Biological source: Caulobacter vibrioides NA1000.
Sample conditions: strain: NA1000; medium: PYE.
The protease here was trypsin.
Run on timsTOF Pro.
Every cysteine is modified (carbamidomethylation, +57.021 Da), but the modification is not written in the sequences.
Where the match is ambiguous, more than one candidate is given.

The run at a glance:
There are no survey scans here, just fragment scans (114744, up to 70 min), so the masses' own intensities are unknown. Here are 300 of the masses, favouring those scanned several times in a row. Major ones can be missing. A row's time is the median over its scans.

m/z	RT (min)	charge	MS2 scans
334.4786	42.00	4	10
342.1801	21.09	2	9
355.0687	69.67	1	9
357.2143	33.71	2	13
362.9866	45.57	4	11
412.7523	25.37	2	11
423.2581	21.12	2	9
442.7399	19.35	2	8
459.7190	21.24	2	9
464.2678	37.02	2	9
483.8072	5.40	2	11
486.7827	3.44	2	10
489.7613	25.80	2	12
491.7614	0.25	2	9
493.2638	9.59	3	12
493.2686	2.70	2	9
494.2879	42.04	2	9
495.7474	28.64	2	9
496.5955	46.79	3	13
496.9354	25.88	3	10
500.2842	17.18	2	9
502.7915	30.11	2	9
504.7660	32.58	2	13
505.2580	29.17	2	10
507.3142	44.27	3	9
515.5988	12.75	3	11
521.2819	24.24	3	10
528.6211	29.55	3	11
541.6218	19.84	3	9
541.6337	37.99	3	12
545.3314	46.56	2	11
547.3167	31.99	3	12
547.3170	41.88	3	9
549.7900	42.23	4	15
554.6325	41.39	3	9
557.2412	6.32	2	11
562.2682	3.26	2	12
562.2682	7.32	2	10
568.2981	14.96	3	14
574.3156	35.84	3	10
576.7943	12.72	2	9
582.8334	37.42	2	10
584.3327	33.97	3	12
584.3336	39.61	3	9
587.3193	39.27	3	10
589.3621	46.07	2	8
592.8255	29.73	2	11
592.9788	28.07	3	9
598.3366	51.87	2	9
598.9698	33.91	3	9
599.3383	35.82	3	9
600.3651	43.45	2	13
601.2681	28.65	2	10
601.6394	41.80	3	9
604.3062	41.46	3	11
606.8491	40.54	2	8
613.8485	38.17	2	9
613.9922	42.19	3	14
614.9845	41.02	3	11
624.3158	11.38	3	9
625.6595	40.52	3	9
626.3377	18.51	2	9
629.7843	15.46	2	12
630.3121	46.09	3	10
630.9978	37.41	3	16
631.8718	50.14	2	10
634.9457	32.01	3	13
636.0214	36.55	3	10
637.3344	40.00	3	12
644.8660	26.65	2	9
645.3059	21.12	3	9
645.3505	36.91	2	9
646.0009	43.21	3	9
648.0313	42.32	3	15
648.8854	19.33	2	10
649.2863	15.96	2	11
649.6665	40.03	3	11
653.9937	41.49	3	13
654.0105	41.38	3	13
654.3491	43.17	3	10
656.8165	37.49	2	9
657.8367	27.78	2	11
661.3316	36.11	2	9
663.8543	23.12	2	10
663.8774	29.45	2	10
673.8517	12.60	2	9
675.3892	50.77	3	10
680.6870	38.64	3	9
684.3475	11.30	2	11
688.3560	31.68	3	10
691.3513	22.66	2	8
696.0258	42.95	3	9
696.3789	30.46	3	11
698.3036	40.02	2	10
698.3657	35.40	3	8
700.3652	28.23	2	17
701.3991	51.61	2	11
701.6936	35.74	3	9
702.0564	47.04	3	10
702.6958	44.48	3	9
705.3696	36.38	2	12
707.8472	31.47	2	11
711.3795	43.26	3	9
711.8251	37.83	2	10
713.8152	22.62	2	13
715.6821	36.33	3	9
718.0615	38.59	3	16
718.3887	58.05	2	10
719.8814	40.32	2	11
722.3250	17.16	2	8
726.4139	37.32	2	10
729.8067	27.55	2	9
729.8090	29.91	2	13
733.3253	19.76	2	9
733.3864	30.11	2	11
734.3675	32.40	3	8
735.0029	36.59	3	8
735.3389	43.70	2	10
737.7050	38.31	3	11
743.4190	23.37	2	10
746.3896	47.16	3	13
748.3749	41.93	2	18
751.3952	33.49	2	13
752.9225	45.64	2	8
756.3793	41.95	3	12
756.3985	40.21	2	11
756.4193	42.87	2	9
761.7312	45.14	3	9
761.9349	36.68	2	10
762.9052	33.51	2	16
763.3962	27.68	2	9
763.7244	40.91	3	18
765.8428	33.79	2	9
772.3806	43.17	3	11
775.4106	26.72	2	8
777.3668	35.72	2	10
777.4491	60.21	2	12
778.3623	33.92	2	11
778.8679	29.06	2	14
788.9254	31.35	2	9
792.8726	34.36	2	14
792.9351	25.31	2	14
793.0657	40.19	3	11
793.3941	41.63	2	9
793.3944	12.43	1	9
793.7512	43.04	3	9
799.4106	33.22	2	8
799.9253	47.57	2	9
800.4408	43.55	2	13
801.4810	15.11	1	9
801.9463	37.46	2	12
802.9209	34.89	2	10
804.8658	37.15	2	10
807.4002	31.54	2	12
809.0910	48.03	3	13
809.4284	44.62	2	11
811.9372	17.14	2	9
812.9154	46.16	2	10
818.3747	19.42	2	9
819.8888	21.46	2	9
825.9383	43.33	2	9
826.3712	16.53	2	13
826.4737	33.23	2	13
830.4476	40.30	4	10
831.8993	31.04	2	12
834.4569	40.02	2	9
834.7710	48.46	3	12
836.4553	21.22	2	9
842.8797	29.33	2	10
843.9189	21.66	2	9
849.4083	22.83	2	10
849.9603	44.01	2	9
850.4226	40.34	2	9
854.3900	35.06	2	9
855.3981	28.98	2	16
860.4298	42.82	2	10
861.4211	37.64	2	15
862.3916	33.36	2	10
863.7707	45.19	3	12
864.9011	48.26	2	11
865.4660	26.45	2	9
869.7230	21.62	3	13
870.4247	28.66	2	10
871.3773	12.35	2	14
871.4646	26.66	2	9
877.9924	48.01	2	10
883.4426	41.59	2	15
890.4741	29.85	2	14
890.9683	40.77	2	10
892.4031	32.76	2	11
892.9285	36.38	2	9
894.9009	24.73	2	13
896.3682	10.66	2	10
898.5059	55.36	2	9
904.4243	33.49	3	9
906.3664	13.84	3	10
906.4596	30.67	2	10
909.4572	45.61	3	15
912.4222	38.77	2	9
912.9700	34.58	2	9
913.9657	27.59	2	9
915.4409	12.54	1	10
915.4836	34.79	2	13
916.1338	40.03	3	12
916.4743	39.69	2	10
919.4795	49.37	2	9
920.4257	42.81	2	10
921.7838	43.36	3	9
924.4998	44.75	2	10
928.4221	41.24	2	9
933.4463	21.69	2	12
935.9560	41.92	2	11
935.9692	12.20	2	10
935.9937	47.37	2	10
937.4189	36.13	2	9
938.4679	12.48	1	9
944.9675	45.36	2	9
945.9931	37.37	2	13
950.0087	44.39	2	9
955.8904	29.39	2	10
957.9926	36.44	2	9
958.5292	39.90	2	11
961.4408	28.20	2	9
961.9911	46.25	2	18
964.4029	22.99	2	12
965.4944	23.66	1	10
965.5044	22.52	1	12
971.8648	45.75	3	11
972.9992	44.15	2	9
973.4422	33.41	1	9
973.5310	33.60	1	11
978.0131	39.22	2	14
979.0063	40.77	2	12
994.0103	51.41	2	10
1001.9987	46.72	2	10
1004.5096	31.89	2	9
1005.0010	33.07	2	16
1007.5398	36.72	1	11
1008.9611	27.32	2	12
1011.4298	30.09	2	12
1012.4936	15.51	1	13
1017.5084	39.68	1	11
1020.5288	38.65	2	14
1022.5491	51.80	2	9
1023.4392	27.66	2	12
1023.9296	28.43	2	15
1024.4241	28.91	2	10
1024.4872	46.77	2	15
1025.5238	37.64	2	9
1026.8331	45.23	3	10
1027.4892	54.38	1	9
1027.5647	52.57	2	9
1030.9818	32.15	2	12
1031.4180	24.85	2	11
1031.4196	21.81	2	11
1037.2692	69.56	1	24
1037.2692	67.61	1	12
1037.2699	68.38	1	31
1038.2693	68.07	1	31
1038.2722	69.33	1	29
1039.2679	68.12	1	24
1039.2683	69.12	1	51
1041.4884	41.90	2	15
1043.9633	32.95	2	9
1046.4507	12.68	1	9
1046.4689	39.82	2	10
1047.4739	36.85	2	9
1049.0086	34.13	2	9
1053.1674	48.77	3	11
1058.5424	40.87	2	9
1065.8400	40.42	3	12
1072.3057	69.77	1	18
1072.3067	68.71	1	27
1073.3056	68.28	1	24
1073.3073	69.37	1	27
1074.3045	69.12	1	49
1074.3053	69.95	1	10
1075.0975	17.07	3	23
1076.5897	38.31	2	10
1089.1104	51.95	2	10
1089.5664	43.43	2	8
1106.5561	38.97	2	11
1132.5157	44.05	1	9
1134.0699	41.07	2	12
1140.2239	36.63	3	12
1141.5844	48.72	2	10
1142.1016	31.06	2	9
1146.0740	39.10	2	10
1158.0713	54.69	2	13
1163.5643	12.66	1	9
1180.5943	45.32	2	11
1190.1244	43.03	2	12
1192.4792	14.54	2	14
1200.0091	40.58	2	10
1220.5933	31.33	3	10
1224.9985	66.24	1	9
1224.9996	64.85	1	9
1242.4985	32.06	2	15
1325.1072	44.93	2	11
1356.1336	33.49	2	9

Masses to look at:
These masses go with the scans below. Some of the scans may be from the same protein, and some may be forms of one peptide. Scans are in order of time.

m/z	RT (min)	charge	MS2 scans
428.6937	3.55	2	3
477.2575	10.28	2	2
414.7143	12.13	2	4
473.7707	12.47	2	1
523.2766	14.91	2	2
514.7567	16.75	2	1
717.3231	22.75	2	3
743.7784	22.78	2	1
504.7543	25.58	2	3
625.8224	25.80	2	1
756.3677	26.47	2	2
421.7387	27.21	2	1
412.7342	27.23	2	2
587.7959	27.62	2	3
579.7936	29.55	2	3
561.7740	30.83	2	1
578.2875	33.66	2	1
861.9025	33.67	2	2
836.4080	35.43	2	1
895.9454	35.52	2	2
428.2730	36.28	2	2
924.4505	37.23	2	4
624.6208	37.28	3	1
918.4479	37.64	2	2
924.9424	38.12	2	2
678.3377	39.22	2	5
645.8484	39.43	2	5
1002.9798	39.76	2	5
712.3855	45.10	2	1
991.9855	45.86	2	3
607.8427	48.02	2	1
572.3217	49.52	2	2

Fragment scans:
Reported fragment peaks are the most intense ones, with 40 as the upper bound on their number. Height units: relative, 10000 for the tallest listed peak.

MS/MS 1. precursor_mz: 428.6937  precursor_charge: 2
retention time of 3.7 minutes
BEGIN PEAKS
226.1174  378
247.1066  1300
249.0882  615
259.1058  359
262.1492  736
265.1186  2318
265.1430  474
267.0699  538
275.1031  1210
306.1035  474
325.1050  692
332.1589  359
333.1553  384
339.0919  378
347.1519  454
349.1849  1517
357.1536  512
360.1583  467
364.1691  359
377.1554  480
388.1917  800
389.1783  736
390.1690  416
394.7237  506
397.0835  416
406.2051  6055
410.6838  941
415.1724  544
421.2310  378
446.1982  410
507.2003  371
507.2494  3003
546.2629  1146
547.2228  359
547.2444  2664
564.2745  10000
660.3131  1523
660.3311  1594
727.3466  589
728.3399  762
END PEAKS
Assigned peaks:
y2 +SR 262.1492
y3 +S 349.1849
y4 +G 406.2051
y5 +T 507.2494
y6 +G 564.2745
y7 +Y 727.3466
y7++ 364.1691
y3-NH3 332.1589
y4-H2O 388.1917
y4-NH3 389.1783
y6-H2O 546.2629
y6-NH3 547.2444
b2-H2O 275.1031
a2 265.1186
Peptide: EYGTGSSR - 0.99

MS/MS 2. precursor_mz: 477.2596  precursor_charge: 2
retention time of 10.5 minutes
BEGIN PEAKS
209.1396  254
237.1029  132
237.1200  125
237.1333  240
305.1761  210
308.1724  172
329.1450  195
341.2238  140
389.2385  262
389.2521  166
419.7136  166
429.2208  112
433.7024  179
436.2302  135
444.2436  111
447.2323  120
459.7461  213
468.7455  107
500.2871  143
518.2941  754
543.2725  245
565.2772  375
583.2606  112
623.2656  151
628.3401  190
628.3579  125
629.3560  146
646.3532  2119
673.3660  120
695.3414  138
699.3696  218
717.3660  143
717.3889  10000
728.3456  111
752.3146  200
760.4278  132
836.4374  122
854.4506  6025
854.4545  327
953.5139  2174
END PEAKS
Assigned peaks:
y3 +LTR 389.2521
y4 +E 518.2941
y5 +Q 646.3532
y6 +A 717.3889
y7 +H 854.4506
b2 +VH 237.1333
b3 +A 308.1724
b4 +Q 436.2302
b5 +E 565.2772
y4-H2O 500.2871
y5-H2O 628.3401
y7-H2O 836.4374
a2 209.1396
precursor-NH3++ 468.7455
precursor 953.5139
internal AQE 329.1450
Peptide: VHAQELTR - 0.99

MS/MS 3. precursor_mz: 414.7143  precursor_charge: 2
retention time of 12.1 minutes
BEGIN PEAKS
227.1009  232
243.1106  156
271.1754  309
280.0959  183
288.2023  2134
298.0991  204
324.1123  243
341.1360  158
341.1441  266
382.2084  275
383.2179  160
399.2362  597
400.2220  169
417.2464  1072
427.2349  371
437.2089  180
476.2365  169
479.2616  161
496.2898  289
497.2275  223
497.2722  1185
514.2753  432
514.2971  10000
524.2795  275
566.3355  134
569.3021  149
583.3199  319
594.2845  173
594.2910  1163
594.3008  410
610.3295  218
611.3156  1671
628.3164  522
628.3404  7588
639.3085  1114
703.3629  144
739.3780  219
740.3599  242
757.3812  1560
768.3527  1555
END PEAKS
Assigned peaks:
y2 +LR 288.2023
y3 +E 417.2464
y4 +P 514.2971
y5 +N 628.3404
y6 +E 757.3812
y2-NH3 271.1754
y3-H2O 399.2362
y3-NH3 400.2220
y4-H2O 496.2898
y4-NH3 497.2722
y5-H2O 610.3295
y5-NH3 611.3156
y6-H2O 739.3780
y6-NH3 740.3599
b3-NH3 298.0991
internal PE 227.1009
internal ENP 341.1441
Peptide: AENPELR - 0.99

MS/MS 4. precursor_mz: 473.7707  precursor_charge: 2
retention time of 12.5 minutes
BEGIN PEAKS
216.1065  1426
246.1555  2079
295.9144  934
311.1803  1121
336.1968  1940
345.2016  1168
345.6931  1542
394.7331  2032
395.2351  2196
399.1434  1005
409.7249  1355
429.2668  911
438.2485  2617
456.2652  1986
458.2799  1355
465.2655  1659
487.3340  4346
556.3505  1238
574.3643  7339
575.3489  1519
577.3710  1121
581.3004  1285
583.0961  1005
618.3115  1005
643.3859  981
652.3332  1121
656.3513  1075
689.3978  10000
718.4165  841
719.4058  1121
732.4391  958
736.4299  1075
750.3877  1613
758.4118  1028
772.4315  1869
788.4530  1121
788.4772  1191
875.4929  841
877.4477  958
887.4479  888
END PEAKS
Assigned peaks:
y2 +AR 246.1555
y4 +LK 487.3340
y5 +S 574.3643
y6 +D 689.3978
y6++ 345.2016
y7 +V 788.4530
y7++ 394.7331
y8 +S 875.4929
y8++ 438.2485
b8 772.4315
y5-H2O 556.3505
y6-H2O++ 336.1968
Peptide: ASVDSLKAR - 0.99

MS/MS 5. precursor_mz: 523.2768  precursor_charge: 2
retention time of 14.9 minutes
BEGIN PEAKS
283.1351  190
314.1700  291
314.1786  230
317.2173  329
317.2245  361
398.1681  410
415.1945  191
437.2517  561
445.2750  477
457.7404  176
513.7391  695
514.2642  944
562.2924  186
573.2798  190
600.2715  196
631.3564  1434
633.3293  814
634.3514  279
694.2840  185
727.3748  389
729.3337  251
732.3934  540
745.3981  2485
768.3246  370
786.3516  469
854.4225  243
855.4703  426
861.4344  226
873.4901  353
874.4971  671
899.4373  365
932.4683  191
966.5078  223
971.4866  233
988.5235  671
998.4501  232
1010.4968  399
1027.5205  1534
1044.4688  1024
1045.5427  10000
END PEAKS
Assigned peaks:
y3 +GIK 317.2173
y4 +Q 445.2750
y5 +W 631.3564
y6 +N 745.3981
y7 +K 873.4901
y7++ 437.2517
y8 +D 988.5235
b4 415.1945
b6 +WQ 729.3337
b7 +G 786.3516
b8 +I 899.4373
y8-NH3 971.4866
b4-NH3 398.1681
precursor-H2O++ 514.2642
precursor 1045.5427
Peptide: GDKNWQGIK - 0.99

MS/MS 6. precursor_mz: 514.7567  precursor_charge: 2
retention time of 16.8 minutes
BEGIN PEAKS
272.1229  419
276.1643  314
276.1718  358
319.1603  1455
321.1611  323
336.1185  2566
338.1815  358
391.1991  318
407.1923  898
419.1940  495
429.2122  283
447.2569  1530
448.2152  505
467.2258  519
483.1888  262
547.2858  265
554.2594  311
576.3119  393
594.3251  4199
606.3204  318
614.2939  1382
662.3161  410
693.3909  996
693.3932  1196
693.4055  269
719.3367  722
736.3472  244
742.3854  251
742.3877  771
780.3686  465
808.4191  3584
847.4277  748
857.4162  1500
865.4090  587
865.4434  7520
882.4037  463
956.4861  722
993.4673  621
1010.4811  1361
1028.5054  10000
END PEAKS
Assigned peaks:
y3 +GDK 319.1603
y4 +K 447.2569
y5 +F 594.3251
y6 +V 693.3932
y7 +D 808.4191
y8 +G 865.4434
b3 +YGD 336.1185
b8 882.4037
y5-H2O 576.3119
y8-H2O 847.4277
precursor 1028.5054
internal GDV 272.1229
internal FK 276.1718
internal GDVF 419.1940
Peptide: YGDVFKGDK - 0.99
Apparently also in the isolation window: AVDKFEYR, charge 2, m/z 514.26; its peaks: y2 338.1815, y3 467.2258, y4 614.2939, y5 742.3877, y6 857.4162, y7 956.4861

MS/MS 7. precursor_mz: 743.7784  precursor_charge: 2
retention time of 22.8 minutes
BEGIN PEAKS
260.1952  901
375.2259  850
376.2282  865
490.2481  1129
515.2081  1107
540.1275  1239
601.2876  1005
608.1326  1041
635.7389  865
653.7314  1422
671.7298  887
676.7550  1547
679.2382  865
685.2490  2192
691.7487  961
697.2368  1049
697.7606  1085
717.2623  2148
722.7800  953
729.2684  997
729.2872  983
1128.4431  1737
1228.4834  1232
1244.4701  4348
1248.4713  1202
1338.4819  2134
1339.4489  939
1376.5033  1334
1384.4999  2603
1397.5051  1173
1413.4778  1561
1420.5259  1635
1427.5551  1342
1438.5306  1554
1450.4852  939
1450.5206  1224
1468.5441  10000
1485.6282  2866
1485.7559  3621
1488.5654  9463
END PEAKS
Assigned peaks:
y2 +LK 260.1952
y3 +D 375.2259
y4 +D 490.2481
y10 1128.4431
b5 515.2081
Peptide: NEDGVSVNEDDLK with an iron(III) ion in place of three protons (+52.911 Da); the site is not settled - 0.40

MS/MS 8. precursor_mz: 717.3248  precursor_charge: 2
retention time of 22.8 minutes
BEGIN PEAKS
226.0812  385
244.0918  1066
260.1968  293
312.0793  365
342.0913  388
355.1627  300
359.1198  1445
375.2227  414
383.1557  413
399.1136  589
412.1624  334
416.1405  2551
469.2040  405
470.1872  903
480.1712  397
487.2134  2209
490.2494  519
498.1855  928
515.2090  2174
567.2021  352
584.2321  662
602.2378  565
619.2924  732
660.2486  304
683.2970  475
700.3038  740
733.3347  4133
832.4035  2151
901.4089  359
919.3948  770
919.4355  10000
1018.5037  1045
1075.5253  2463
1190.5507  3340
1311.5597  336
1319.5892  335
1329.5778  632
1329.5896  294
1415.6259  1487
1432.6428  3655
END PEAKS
Assigned peaks:
y2 +LK 260.1968
y3 +D 375.2227
y4 +D 490.2494
y5 +E 619.2924
y6 +N 733.3347
y7 +V 832.4035
y8 +S 919.4355
y9 +V 1018.5037
y10 +G 1075.5253
y11 +D 1190.5507
y12 +E 1319.5892
b2 +NE 244.0918
b3 +D 359.1198
b4 +G 416.1405
b5 +V 515.2090
b6 +S 602.2378
b2-H2O 226.0812
b3-NH3 342.0913
b4-NH3 399.1136
b5-NH3 498.1855
b6-H2O 584.2321
b7-H2O 683.2970
a5 487.2134
Peptide: NEDGVSVNEDDLK - 0.99

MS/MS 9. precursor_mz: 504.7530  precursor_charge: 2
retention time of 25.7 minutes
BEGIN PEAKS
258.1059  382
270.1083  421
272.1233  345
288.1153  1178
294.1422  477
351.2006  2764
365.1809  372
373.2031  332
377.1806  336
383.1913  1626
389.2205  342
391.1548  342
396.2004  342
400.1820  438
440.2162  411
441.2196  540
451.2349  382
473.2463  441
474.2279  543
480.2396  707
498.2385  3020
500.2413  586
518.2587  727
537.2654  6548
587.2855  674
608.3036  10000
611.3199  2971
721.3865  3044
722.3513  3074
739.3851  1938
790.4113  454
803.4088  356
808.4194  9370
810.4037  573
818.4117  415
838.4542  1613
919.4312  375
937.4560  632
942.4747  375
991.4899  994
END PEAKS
Assigned peaks:
y3 +FGK 351.2006
y4 +E 480.2396
y5 +G 537.2654
y6 +A 608.3036
y7 +L 721.3865
y8 +S 808.4194
y9 +E 937.4560
b3 +AES 288.1153
y8-H2O 790.4113
y8-NH3++ 396.2004
b3-H2O 270.1083
b4-H2O 383.1913
internal AGE 258.1059
Peptide: AESLAGEFGK - 0.99

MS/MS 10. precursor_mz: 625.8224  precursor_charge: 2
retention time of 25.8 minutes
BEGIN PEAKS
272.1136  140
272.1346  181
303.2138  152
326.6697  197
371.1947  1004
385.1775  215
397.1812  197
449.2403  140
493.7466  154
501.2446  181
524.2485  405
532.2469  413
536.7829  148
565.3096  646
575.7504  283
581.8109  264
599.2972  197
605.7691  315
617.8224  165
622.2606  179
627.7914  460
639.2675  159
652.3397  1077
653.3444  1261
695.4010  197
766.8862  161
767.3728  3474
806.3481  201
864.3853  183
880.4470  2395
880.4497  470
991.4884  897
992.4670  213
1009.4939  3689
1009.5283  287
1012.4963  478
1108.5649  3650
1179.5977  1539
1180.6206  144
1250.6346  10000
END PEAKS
Assigned peaks:
y2 +RK 303.2138
y4 +FD 565.3096
y5 +S 652.3397
y5++ 326.6697
y6 +D 767.3728
y7 +L 880.4497
y8 +E 1009.4939
y9 +V 1108.5649
y10 +A 1179.5977
b4 371.1947
b6 +LD 599.2972
y8-H2O 991.4884
y8-NH3 992.4670
precursor 1250.6346
internal DR 272.1346
Peptide: AAVELDSFDRK - 0.99

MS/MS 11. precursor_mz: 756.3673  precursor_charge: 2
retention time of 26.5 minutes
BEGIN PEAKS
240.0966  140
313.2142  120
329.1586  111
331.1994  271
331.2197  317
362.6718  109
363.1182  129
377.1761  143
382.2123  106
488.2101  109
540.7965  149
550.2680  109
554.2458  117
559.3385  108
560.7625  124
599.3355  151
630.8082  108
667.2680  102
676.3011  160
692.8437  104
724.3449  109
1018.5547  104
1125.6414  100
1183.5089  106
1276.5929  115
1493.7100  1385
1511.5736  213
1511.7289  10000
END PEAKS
Assigned peaks:
y2 +RR 331.2197
y4 +LD 559.3385
y9 1018.5547
precursor 1511.7289
Peptide: ESYNSGMIALDRR - 0.90

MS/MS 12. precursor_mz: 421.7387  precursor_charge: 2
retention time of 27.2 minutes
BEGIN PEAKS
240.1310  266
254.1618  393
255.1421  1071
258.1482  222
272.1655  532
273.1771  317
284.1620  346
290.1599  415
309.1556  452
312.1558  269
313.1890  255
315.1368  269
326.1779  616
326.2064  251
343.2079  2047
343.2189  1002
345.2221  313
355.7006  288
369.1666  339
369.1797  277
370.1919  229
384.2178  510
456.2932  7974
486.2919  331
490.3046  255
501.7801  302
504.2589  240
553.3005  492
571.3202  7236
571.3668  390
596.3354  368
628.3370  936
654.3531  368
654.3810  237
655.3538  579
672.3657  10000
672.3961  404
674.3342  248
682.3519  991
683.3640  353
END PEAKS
Assigned peaks:
y3 +APR 343.2079
y4 +L 456.2932
y5 +D 571.3202
y6 +T 672.3657
b3 +GLT 272.1655
y2-H2O 254.1618
y2-NH3 255.1421
y3-NH3 326.1779
y6-H2O 654.3531
y6-NH3 655.3538
y7-H2O++ 384.2178
b4-H2O 369.1797
b6-H2O 553.3005
Peptide: GLTDLAPR - 0.99

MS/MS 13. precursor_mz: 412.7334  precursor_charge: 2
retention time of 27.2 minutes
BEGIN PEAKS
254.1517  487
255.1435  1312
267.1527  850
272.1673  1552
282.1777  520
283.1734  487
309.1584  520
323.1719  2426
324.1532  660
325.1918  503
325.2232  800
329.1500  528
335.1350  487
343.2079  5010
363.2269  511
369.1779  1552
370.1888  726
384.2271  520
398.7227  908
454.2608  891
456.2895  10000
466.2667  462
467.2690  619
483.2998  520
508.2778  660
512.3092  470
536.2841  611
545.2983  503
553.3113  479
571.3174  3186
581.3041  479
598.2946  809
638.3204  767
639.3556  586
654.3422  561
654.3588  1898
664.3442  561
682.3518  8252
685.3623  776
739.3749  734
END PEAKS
Compared with scan 12, this peptide measures about 18.01 Da lighter. Recurring here: that scan's y3, y4 and y5. Moved by the same mass: that scan's b3 to 254.1517, y6 to 654.3588.
Assigned peaks:
y2 +PR 272.1673
y3 +A 343.2079
y4 +L 456.2895
y5 +D 571.3174
y6 +T[Dehydrated] 654.3588
y7++ +L 384.2271
b3 +GLT[Dehydrated] 254.1517
b4 +D 369.1779
y2-NH3 255.1435
y5-H2O 553.3113
Peptide: GLT[Dehydrated]DLAPR - 0.70 / GLTD[Dehydrated]LAPR - 0.20
Same sequence; the site is what is uncertain.

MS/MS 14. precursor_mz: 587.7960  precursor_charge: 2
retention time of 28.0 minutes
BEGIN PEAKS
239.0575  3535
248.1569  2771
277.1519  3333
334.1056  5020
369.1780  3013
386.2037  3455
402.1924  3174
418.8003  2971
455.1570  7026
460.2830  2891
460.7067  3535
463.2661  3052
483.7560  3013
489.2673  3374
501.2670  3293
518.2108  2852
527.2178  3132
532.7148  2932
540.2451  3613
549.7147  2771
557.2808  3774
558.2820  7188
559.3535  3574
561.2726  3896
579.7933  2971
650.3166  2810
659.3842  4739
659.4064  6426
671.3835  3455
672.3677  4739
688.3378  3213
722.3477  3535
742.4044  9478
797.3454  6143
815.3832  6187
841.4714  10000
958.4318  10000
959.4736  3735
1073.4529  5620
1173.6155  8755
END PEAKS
Assigned peaks:
y5 501.2670
y6 +G 558.2820
y7 +L 671.3835
y8 +A 742.4044
y9 +V 841.4714
b3 +DAM[Oxidation] 334.1056
b4-CH4SO 369.1780
Peptide: DAM[Oxidation]VALGADPAK - 0.90

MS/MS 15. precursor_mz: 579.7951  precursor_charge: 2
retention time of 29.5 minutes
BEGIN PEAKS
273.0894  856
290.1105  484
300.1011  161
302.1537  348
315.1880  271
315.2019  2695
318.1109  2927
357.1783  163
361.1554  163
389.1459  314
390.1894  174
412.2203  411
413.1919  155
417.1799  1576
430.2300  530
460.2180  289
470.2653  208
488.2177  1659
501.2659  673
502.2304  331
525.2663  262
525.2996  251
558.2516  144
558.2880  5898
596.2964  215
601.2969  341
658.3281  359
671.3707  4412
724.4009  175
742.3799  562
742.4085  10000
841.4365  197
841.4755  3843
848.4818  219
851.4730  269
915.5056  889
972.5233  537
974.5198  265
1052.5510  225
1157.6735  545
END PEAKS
Compared with scan 14, the neutral mass is about 16.00 Da lighter. Shared peaks include that scan's y5, y6, y7, y8 and y9. Moved by the same mass: that scan's b3 to 318.1109.
Assigned peaks:
y3 +PAK 315.2019
y4 +D 430.2300
y5 +A 501.2659
y6 +G 558.2880
y7 +L 671.3707
y8 +A 742.4085
y9 +V 841.4755
y10 +M 972.5233
b3 +DAM 318.1109
b4 +V 417.1799
b5 +A 488.2177
b6 +L 601.2969
b7 +G 658.3281
y4-H2O 412.2203
y8-H2O 724.4009
b3-H2O 300.1011
internal AMV 302.1537
internal LGAD 357.1783
Peptide: DAMVALGADPAK - 0.99

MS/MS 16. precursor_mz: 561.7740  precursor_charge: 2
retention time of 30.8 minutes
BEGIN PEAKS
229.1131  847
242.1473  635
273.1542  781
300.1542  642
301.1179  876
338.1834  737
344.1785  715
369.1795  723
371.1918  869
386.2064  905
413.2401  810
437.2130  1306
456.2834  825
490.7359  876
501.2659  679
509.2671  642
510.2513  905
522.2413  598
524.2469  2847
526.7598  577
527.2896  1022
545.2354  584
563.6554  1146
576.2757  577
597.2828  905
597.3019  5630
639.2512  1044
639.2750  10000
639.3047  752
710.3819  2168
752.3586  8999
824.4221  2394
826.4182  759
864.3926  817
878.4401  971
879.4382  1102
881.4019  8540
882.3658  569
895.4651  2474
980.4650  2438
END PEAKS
Against scan 10, this peptide measures about 128.10 Da lighter. Shared peaks include scan 10's b4. Moved by the same mass: scan 10's y4 to 437.2130 (y3 here), y5 to 524.2469 (y4 here), y6 to 639.2750 (y5 here), y7 to 752.3586 (y6 here), y8 to 881.4019 (y7 here).
Assigned peaks:
y3 +FDR 437.2130
y4 +S 524.2469
y5 +D 639.2750
y6 +L 752.3586
y7 +E 881.4019
y8 +V 980.4650
y8++ 490.7359
b3 +AAV 242.1473
b4 +E 371.1918
internal AVEL 413.2401
Peptide: AAVELDSFDR - 0.99
Apparently also in the isolation window: DLANLSATYR, charge 2, m/z 562.29; its peaks: b3 300.1542, y2 338.1834, y5 597.3019, y6 710.3819, y7 824.4221, y8 895.4651

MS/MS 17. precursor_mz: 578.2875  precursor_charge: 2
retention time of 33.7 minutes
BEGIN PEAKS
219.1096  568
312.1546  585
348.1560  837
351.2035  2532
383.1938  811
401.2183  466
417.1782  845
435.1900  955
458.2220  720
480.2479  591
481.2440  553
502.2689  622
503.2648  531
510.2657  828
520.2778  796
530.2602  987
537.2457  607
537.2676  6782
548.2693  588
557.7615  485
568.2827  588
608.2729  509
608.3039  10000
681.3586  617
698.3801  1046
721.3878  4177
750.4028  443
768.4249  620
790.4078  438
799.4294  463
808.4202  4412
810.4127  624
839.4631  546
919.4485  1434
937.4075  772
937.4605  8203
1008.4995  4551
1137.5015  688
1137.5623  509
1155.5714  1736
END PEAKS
Against scan 9, this peptide measures about 147.07 Da heavier. Shared peaks include scan 9's y3, y4, y5, y6, y7, y8 and y9. Shifted by that mass: scan 9's b3 to 435.1900 (b4 here).
Assigned peaks:
y3 +FGK 351.2035
y4 +E 480.2479
y5 +G 537.2676
y6 +A 608.3039
y7 +L 721.3878
y8 +S 808.4202
y9 +E 937.4605
y10 +A 1008.4995
b2 +FA 219.1096
b3 +E 348.1560
b4 +S 435.1900
b5 +L 548.2693
y8-H2O 790.4078
y9-H2O 919.4485
b4-H2O 417.1782
b5-H2O 530.2602
a5 520.2778
precursor 1155.5714
Peptide: FAESLAGEFGK - 0.99

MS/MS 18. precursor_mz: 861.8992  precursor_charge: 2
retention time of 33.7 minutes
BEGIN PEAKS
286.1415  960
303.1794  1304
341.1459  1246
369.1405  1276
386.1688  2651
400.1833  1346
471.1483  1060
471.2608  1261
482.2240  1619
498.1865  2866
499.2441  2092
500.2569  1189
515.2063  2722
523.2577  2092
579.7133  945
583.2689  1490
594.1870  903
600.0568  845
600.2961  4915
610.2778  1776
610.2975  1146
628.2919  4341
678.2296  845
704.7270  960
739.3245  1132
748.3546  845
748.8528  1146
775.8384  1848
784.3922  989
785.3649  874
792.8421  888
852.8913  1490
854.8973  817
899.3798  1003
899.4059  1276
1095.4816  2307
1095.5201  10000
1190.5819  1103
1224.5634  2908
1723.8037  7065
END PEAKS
Assigned peaks:
y3 +GAR 303.1794
y5 +GY 523.2577
y8 +DFN 899.4059
y10 +PV 1095.5201
y11 +E 1224.5634
b4 400.1833
b5 +V 499.2441
b6 +E 628.2919
y14-NH3++ 739.3245
b5-NH3 482.2240
b6-H2O 610.2778
a6 600.2961
precursor-H2O++ 852.8913
internal GVE 286.1415
internal DNGV 386.1688
Peptide: IDNGVEPVDFNGYGAR - 0.85

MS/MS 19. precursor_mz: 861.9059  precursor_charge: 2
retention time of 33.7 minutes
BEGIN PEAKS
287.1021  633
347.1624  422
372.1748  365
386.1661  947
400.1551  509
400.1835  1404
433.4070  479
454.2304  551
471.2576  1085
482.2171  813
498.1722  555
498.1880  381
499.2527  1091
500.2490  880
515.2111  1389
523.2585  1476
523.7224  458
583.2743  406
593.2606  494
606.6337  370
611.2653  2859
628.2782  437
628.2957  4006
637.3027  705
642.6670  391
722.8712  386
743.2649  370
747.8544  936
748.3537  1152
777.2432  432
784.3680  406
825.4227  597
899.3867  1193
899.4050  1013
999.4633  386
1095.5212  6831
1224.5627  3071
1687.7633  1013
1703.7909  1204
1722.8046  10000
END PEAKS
Same precursor as scan 18 and at about the same time. Recurring here: scan 18's b4, b5, b6, y5, y8, y10 and y11.
Assigned peaks:
y5 523.2585
y6 +N 637.3027
y7 +F 784.3680
y8 +D 899.4050
y10 +PV 1095.5212
y11 +E 1224.5627
y14++ +NGV 747.8544
b4 400.1835
b5 +V 499.2527
b6 +E 628.2957
b5-NH3 482.2171
b6-NH3 611.2653
a5 471.2576
precursor 1722.8046
internal DNGV 386.1661
y14++ isotope 748.3537
Peptide: IDNGVEPVDFNGYGAR - 0.99

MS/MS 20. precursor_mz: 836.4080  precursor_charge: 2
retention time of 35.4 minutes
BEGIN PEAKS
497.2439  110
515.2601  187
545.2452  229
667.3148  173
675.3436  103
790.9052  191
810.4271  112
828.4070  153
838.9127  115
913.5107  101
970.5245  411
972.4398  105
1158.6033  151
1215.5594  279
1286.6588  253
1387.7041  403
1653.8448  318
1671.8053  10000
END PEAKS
Assigned peaks:
y6 828.4070
b4 545.2452
b10 1215.5594
precursor 1671.8053
Peptide: CRIDTPTELEYFK - 0.90
Apparently also in the isolation window: VWTGASTGPELDGALAK, charge 2, m/z 836.93; its peaks: b5 515.2601, y10 970.5245, y12 1158.6033, y14 1286.6588, y15 1387.7041

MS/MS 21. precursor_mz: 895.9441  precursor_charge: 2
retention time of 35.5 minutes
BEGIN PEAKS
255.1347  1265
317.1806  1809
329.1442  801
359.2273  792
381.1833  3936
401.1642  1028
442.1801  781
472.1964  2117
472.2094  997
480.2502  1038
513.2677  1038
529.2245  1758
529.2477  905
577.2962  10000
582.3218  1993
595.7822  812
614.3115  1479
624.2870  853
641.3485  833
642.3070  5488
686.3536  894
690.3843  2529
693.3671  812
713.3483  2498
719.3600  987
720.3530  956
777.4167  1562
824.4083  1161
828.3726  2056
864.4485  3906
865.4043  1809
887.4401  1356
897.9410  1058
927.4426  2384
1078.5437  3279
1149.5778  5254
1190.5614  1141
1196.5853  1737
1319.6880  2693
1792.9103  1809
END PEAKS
Assigned peaks:
y3 +SM[Oxidation]K 381.1833
y4 +V 480.2502
y5 +P 577.2962
y6 +L 690.3843
y7 +S 777.4167
y8 +S 864.4485
y10 +DV 1078.5437
y11 +A 1149.5778
y13 +GL 1319.6880
b4 401.1642
b5 +A 472.2094
b6 +G 529.2245
b7 +L 642.3070
b8 +A 713.3483
b9 +D 828.3726
b10 +V 927.4426
y3-CH4SO 317.1806
b13-H2O 1196.5853
a7 614.3115
precursor-NH3++ 887.4401
Peptide: AAEEAGLADVSSLPVSM[Oxidation]K - 0.99

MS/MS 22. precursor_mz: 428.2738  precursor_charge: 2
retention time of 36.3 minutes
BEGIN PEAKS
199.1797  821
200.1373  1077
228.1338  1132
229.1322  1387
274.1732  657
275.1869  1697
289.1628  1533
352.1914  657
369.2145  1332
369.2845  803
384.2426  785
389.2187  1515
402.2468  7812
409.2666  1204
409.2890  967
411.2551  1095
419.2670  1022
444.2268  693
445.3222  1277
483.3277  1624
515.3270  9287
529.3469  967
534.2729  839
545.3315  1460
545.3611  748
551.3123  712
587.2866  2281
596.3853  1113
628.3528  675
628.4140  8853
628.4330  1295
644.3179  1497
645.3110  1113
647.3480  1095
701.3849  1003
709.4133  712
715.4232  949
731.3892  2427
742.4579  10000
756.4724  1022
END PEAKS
Assigned peaks:
y3 +GGR 289.1628
y4 +L 402.2468
y5 +I 515.3270
y6 +L 628.4140
y7 +N 742.4579
b2 +LN 228.1338
a2 200.1373
precursor-H2O++ 419.2670
Peptide: LNLILGGR - 0.99

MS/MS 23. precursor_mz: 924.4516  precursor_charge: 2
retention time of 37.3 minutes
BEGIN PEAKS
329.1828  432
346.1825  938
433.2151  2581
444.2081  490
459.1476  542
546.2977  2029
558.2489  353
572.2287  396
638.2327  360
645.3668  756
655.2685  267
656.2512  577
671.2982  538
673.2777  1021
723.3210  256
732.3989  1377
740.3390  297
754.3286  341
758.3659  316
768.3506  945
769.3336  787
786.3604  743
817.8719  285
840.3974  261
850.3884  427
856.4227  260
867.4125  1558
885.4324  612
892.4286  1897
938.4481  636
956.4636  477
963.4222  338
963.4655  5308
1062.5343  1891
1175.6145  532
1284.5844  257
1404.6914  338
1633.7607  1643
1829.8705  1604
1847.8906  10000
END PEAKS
Assigned peaks:
y3 +GNR 346.1825
y4 +S 433.2151
y5 +L 546.2977
y6 +V 645.3668
y7 +S 732.3989
y8 +C 892.4286
y9 +A 963.4655
y10 +V 1062.5343
y11 +L 1175.6145
y13 +ND 1404.6914
y15 +ND 1633.7607
b3 +TIN 329.1828
b4 +D 444.2081
b5 +N 558.2489
b6 +D 673.2777
b7 +L 786.3604
b8 +V 885.4324
b9 +A 956.4636
b6-H2O 655.2685
b6-NH3 656.2512
b7-H2O 768.3506
b7-NH3 769.3336
b8-H2O 867.4125
b9-H2O 938.4481
b12-H2O 1284.5844
a7 758.3659
precursor 1847.8906
internal NDND 459.1476
Peptide: TINDNDLVACSVLSGNR - 0.99

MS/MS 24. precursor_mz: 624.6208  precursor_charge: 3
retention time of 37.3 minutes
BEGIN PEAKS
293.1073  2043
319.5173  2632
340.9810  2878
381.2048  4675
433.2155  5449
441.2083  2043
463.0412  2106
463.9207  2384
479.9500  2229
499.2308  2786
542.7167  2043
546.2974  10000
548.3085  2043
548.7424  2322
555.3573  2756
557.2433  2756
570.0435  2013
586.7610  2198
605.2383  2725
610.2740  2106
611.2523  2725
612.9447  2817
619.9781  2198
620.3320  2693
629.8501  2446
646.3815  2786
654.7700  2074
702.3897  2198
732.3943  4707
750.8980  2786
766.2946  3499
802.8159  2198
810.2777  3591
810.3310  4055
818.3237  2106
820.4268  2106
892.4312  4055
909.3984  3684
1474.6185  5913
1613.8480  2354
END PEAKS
Assigned peaks:
y4 433.2155
y5 +L 546.2974
y7 +SV 732.3943
y8 +C 892.4312
b7 810.3310
b8 +V 909.3984
Peptide: TINDNDLVACSVLSGNR, carrying an aluminium ion in place of three protons (+23.958 Da) at an undetermined site - 0.40

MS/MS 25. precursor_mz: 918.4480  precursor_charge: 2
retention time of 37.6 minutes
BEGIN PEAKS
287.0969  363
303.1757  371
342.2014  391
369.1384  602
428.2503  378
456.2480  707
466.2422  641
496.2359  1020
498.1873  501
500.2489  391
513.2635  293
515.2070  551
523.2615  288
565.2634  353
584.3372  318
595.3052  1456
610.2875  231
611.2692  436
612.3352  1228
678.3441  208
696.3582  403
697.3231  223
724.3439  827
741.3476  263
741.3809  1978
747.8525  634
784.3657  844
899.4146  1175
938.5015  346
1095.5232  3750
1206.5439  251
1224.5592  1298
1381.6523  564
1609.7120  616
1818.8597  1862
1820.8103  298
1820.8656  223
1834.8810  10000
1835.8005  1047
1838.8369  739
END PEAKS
Against scan 19, this peptide measures about 113.08 Da heavier. Shared peaks include scan 19's y5, y7, y8, y10, y11 and y14++. Moved by the same mass: that scan's b4 to 513.2635 (b5 here), b5 to 612.3352 (b6 here), b6 to 741.3809 (b7 here).
Assigned peaks:
y3 +GAR 303.1757
y4 +Y 466.2422
y5 +G 523.2615
y7 +FN 784.3657
y8 +D 899.4146
y10 +PV 1095.5232
y11 +E 1224.5592
y14++ +NGV 747.8525
y15 +D 1609.7120
b3 +LID 342.2014
b4 +N 456.2480
b5 +G 513.2635
b6 +V 612.3352
b7 +E 741.3809
y11-H2O 1206.5439
b5-NH3 496.2359
b6-NH3 595.3052
b7-NH3 724.3439
a4 428.2503
a6 584.3372
internal DNG 287.0969
Peptide: LIDNGVEPVDFNGYGAR - 0.99

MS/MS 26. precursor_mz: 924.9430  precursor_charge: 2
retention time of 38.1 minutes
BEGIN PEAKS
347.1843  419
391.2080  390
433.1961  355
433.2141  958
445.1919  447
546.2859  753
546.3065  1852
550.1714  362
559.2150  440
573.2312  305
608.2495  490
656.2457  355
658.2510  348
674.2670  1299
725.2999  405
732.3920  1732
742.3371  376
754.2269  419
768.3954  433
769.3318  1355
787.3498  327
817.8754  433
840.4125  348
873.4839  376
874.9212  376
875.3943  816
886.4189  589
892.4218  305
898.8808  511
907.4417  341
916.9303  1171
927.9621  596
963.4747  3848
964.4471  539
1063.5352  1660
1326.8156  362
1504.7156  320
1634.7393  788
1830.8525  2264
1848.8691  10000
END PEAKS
Relative to scan 23, the neutral mass is about 0.98 Da heavier. Recurring here: that scan's y4, y5, y7, y8 and y9. Shifted by that mass: that scan's b4 to 445.1919, b6 to 674.2670, b7 to 787.3498, b8 to 886.4189, y15 to 1634.7393.
Assigned peaks:
y4 433.2141
y5 +L 546.3065
y7 +SV 732.3920
y8 +C 892.4218
y9 +A 963.4747
y15 1634.7393
y15++ 817.8754
b4 445.1919
b6 +ND 674.2670
b7 +L 787.3498
b8 +V 886.4189
y8-NH3 875.3943
b6-H2O 656.2457
b7-H2O 769.3318
precursor 1848.8691
Peptide: TIN[Deamidated]DNDLVACSVLSGNR - 0.90 / TINDN[Deamidated]DLVACSVLSGNR - 0.05
Same sequence; the site is what is uncertain.

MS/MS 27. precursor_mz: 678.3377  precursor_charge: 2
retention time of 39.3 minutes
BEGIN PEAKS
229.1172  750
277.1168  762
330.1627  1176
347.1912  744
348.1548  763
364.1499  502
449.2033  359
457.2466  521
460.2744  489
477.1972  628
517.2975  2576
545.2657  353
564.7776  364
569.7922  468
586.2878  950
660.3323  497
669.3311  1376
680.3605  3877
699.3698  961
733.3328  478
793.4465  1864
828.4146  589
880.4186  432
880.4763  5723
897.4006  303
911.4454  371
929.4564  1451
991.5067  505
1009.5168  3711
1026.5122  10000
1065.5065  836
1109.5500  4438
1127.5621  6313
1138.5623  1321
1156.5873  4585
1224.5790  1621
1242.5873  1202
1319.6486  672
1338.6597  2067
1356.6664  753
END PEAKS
Assigned peaks:
y3 +YFK 457.2466
y4 +E 586.2878
y5 +L 699.3698
y6 +E 828.4146
y7 +T 929.4564
y8 +P 1026.5122
y9 +T 1127.5621
y10 +D 1242.5873
b2 +ID 229.1172
b3 +T 330.1627
y7-H2O 911.4454
y9-H2O 1109.5500
y10-H2O 1224.5790
precursor-H2O++ 669.3311
Peptide: IDTPTELEYFK - 0.99
Apparently also in the isolation window: AEFESLYGLAEK, charge 2, m/z 678.84; its peaks: y3 347.1912, b3 348.1548, y4 460.2744, b4 477.1972, y5 517.2975, y6 680.3605, y7 793.4465, y8 880.4763, b8 897.4006, y9 1009.5168, y10 1156.5873

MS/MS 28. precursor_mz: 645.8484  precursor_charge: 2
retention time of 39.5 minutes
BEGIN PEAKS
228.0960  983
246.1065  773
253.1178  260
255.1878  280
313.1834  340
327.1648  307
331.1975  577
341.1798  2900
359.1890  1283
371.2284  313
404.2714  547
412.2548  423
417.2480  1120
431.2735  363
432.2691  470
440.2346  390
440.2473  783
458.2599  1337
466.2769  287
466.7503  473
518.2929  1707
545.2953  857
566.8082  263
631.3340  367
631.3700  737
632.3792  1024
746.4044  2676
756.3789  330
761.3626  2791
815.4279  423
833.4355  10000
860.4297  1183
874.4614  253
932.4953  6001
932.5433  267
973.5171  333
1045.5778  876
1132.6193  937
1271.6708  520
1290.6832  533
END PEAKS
Assigned peaks:
y3 +LER 417.2480
y4 +T 518.2929
y5 +L 631.3700
y6 +D 746.4044
y7 +S 833.4355
y8 +V 932.4953
y8++ 466.7503
y9 +L 1045.5778
y10 +S 1132.6193
y10++ 566.8082
b3 +SAS 246.1065
b4 +L 359.1890
b5 +V 458.2599
b6 +S 545.2953
b9 +DLT 874.4614
y7-H2O 815.4279
b3-H2O 228.0960
b4-H2O 341.1798
b5-H2O 440.2473
a4 331.1975
precursor 1290.6832
internal ASLV 371.2284
Peptide: SASLVSDLTLER - 0.99

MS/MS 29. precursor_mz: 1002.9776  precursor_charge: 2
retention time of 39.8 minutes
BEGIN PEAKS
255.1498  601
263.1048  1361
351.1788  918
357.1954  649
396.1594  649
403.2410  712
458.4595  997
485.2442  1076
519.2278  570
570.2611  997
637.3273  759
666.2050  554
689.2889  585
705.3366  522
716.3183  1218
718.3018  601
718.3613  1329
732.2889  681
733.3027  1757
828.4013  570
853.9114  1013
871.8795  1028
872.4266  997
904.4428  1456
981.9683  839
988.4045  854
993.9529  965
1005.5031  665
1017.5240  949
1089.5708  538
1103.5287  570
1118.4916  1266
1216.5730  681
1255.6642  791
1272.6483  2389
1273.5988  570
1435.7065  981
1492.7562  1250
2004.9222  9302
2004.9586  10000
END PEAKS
Assigned peaks:
y6 718.3613
y8 +DA 904.4428
y9 +I 1017.5240
y12 +PSA 1272.6483
y13 +Y 1435.7065
y14 +G 1492.7562
y15++ +Y 828.4013
b5 570.2611
b11 1216.5730
precursor 2004.9586
Peptide: YVSYGYPSAIDAEVSEVR - 0.90

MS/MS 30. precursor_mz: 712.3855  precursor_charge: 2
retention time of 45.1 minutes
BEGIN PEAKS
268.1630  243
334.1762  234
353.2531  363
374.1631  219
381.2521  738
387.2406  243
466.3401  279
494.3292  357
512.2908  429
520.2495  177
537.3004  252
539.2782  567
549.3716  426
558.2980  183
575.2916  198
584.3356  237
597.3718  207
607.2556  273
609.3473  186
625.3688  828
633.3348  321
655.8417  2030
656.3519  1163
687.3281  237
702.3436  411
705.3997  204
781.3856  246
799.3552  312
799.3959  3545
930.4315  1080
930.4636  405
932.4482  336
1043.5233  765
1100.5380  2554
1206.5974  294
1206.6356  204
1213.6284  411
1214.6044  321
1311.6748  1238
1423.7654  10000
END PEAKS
Assigned peaks:
y5 539.2782
y6 +Y 702.3436
y7 +P 799.3959
y8 +M 930.4315
y9 +L 1043.5233
y10 +G 1100.5380
y11 +I 1213.6284
y12++ +P 655.8417
b4 381.2521
b5 +L 494.3292
b6 +M 625.3688
b11 1206.6356
y7-H2O 781.3856
a4 353.2531
a5 466.3401
precursor 1423.7654
internal PIG 268.1630
internal PIGLM 512.2908
Peptide: LPIGLMPYASYAK - 0.99

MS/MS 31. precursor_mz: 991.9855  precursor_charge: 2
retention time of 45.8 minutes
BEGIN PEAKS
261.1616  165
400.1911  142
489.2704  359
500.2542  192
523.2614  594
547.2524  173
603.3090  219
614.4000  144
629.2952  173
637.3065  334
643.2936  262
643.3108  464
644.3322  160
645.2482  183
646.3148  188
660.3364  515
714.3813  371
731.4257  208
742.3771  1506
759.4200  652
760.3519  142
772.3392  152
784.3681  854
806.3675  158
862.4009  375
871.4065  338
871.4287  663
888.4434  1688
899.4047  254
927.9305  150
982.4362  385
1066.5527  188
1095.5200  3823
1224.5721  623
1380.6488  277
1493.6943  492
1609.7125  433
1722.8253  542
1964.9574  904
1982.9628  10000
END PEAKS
Compared with scan 25, the neutral mass is about 147.08 Da heavier. Shared peaks include that scan's y5, y7, y8, y10, y11 and y15. Moved by the same mass: that scan's b3 to 489.2704 (b4 here), b4 to 603.3090 (b5 here), b5 to 660.3364 (b6 here), b7 to 888.4434 (b8 here).
Assigned peaks:
y5 523.2614
y6 +N 637.3065
y7 +F 784.3681
y8 +D 899.4047
y10 +PV 1095.5200
y11 +E 1224.5721
y13 +GV 1380.6488
y15 +DN 1609.7125
y16 +I 1722.8253
b2 +FL 261.1616
b4 +ID 489.2704
b5 +N 603.3090
b6 +G 660.3364
b8 +VE 888.4434
b6-NH3 643.3108
b7-NH3 742.3771
b8-NH3 871.4287
b10-H2O 1066.5527
precursor 1982.9628
Peptide: FLIDNGVEPVDFNGYGAR - 0.99

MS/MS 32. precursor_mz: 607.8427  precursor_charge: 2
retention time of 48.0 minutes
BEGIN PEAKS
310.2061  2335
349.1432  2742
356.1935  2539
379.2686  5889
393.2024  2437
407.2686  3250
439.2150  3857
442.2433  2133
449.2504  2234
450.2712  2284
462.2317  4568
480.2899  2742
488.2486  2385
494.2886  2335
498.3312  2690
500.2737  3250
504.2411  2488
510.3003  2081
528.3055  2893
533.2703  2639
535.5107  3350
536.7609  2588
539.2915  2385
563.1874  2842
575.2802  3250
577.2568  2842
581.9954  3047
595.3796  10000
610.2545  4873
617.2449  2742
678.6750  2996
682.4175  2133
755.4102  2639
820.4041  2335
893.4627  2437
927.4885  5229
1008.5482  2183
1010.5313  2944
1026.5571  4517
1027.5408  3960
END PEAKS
Assigned peaks:
y5 498.3312
y6 +P 595.3796
y7 +S 682.4175
b4 462.2317
b5 +A 533.2703
b9 927.4885
b10 +V 1026.5571
b10-H2O 1008.5482
Peptide: ANYLASPPLVVA - 0.99

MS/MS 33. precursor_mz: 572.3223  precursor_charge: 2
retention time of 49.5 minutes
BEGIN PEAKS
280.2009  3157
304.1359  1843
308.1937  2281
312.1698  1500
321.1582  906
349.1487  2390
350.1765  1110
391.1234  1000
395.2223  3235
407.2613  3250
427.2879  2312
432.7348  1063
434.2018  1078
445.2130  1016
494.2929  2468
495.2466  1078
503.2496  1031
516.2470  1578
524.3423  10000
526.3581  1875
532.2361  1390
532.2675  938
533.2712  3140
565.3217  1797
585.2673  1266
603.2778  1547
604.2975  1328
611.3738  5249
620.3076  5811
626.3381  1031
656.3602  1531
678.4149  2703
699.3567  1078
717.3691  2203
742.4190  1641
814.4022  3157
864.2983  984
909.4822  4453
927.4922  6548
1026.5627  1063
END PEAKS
Relative to scan 32, this peptide measures about 71.04 Da lighter. The peaks in common include that scan's b5, b9 and b10. Moved by the same mass: scan 32's y5 to 427.2879 (y4 here), y6 to 524.3423 (y5 here), y7 to 611.3738 (y6 here).
Assigned peaks:
y4 427.2879
y5 +P 524.3423
y6 +S 611.3738
b3 +ANY 349.1487
b5 +LA 533.2712
b6 +S 620.3076
b7 +P 717.3691
b8 +P 814.4022
b9 +L 927.4922
b10 +V 1026.5627
b4-NH3 445.2130
b5-NH3 516.2470
b6-NH3 603.2778
b7-H2O 699.3567
b9-H2O 909.4822
a3 321.1582
internal PPL 308.1937
internal PPLV 407.2613
Peptide: ANYLASPPLVV - 0.99

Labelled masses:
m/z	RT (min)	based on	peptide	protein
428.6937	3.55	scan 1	EYGTGSSR	acnA
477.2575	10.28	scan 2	VHAQELTR	AsnC-family transcriptional regulator (A0A0H3CFN2)
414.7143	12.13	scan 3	AENPELR	acnA
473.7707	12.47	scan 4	ASVDSLKAR	acnA
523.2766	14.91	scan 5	GDKNWQGIK	acnA
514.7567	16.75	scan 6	YGDVFKGDK	acnA
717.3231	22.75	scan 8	NEDGVSVNEDDLK	acnA
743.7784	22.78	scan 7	NEDGVSVNEDDLK and an iron(III) ion in place of three protons (+52.911 Da), position not fixed by the fragments (only a guess)	acnA, if the peptide is right
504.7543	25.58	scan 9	AESLAGEFGK	acnA
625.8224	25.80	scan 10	AAVELDSFDRK	AsnC-family transcriptional regulator (A0A0H3CFN2)
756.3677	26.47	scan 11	ESYNSGMIALDRR	TonB dependent receptor (A0A0H3C9W4)
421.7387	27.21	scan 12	GLTDLAPR	acnA
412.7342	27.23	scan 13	GLT[Dehydrated]DLAPR (site uncertain)	acnA
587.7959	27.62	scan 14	DAM[Oxidation]VALGADPAK	acnA
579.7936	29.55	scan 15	DAMVALGADPAK	acnA
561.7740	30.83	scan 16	AAVELDSFDR	AsnC-family transcriptional regulator (A0A0H3CFN2)
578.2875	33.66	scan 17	FAESLAGEFGK	acnA
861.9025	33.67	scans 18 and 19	IDNGVEPVDFNGYGAR	acnA
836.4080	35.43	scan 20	CRIDTPTELEYFK	acnA
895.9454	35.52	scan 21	AAEEAGLADVSSLPVSM[Oxidation]K	acnA
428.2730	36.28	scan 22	LNLILGGR	TonB dependent receptor (A0A0H3C9W4)
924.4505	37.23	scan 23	TINDNDLVACSVLSGNR	acnA
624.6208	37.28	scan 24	TINDNDLVACSVLSGNR and an aluminium ion in place of three protons (+23.958 Da), position not fixed by the fragments (only a guess)	acnA, if the peptide is right
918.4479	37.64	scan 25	LIDNGVEPVDFNGYGAR	acnA
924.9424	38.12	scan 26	TIN[Deamidated]DNDLVACSVLSGNR (site uncertain)	acnA
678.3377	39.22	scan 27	IDTPTELEYFK	acnA
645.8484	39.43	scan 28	SASLVSDLTLER	TonB dependent receptor (A0A0H3C9W4)
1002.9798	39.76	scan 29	YVSYGYPSAIDAEVSEVR	TonB dependent receptor (A0A0H3C9W4)
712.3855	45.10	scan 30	LPIGLMPYASYAK	TonB dependent receptor (A0A0H3C9W4)
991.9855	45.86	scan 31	FLIDNGVEPVDFNGYGAR	acnA
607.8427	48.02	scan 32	ANYLASPPLVVA	acnA
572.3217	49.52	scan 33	ANYLASPPLVV	acnA

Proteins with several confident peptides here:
- Scans 1, 3, 4, 5, 6, 8, 9, 12, 13, 14, 15, 17, 18, 19, 20, 21, 23, 25, 26, 27, 31, 32 and 33: 19 peptides of Aconitate hydratase (acnA, A0A0H3CE29). These scans cover residues 2-10, 27-44, 53-65, 107-118, 396-413, 519-535, 547-558, 612-626, 694-711, 773-780, 838-845 and 867-879 of its 895 residues. Scans 7 and 24 may belong here too.
- Scans 2, 10 and 16: 3 peptides of AsnC-family transcriptional regulator (CCNA_03688, A0A0H3CFN2). These scans cover residues 4-14 and 126-133 of its 157 residues.
- Scans 11, 22, 28, 29 and 30: 5 peptides of TonB dependent receptor (CCNA_02743, A0A0H3C9W4). These scans cover residues 71-82, 385-402, 433-445, 496-503 and 542-554 of its 802 residues.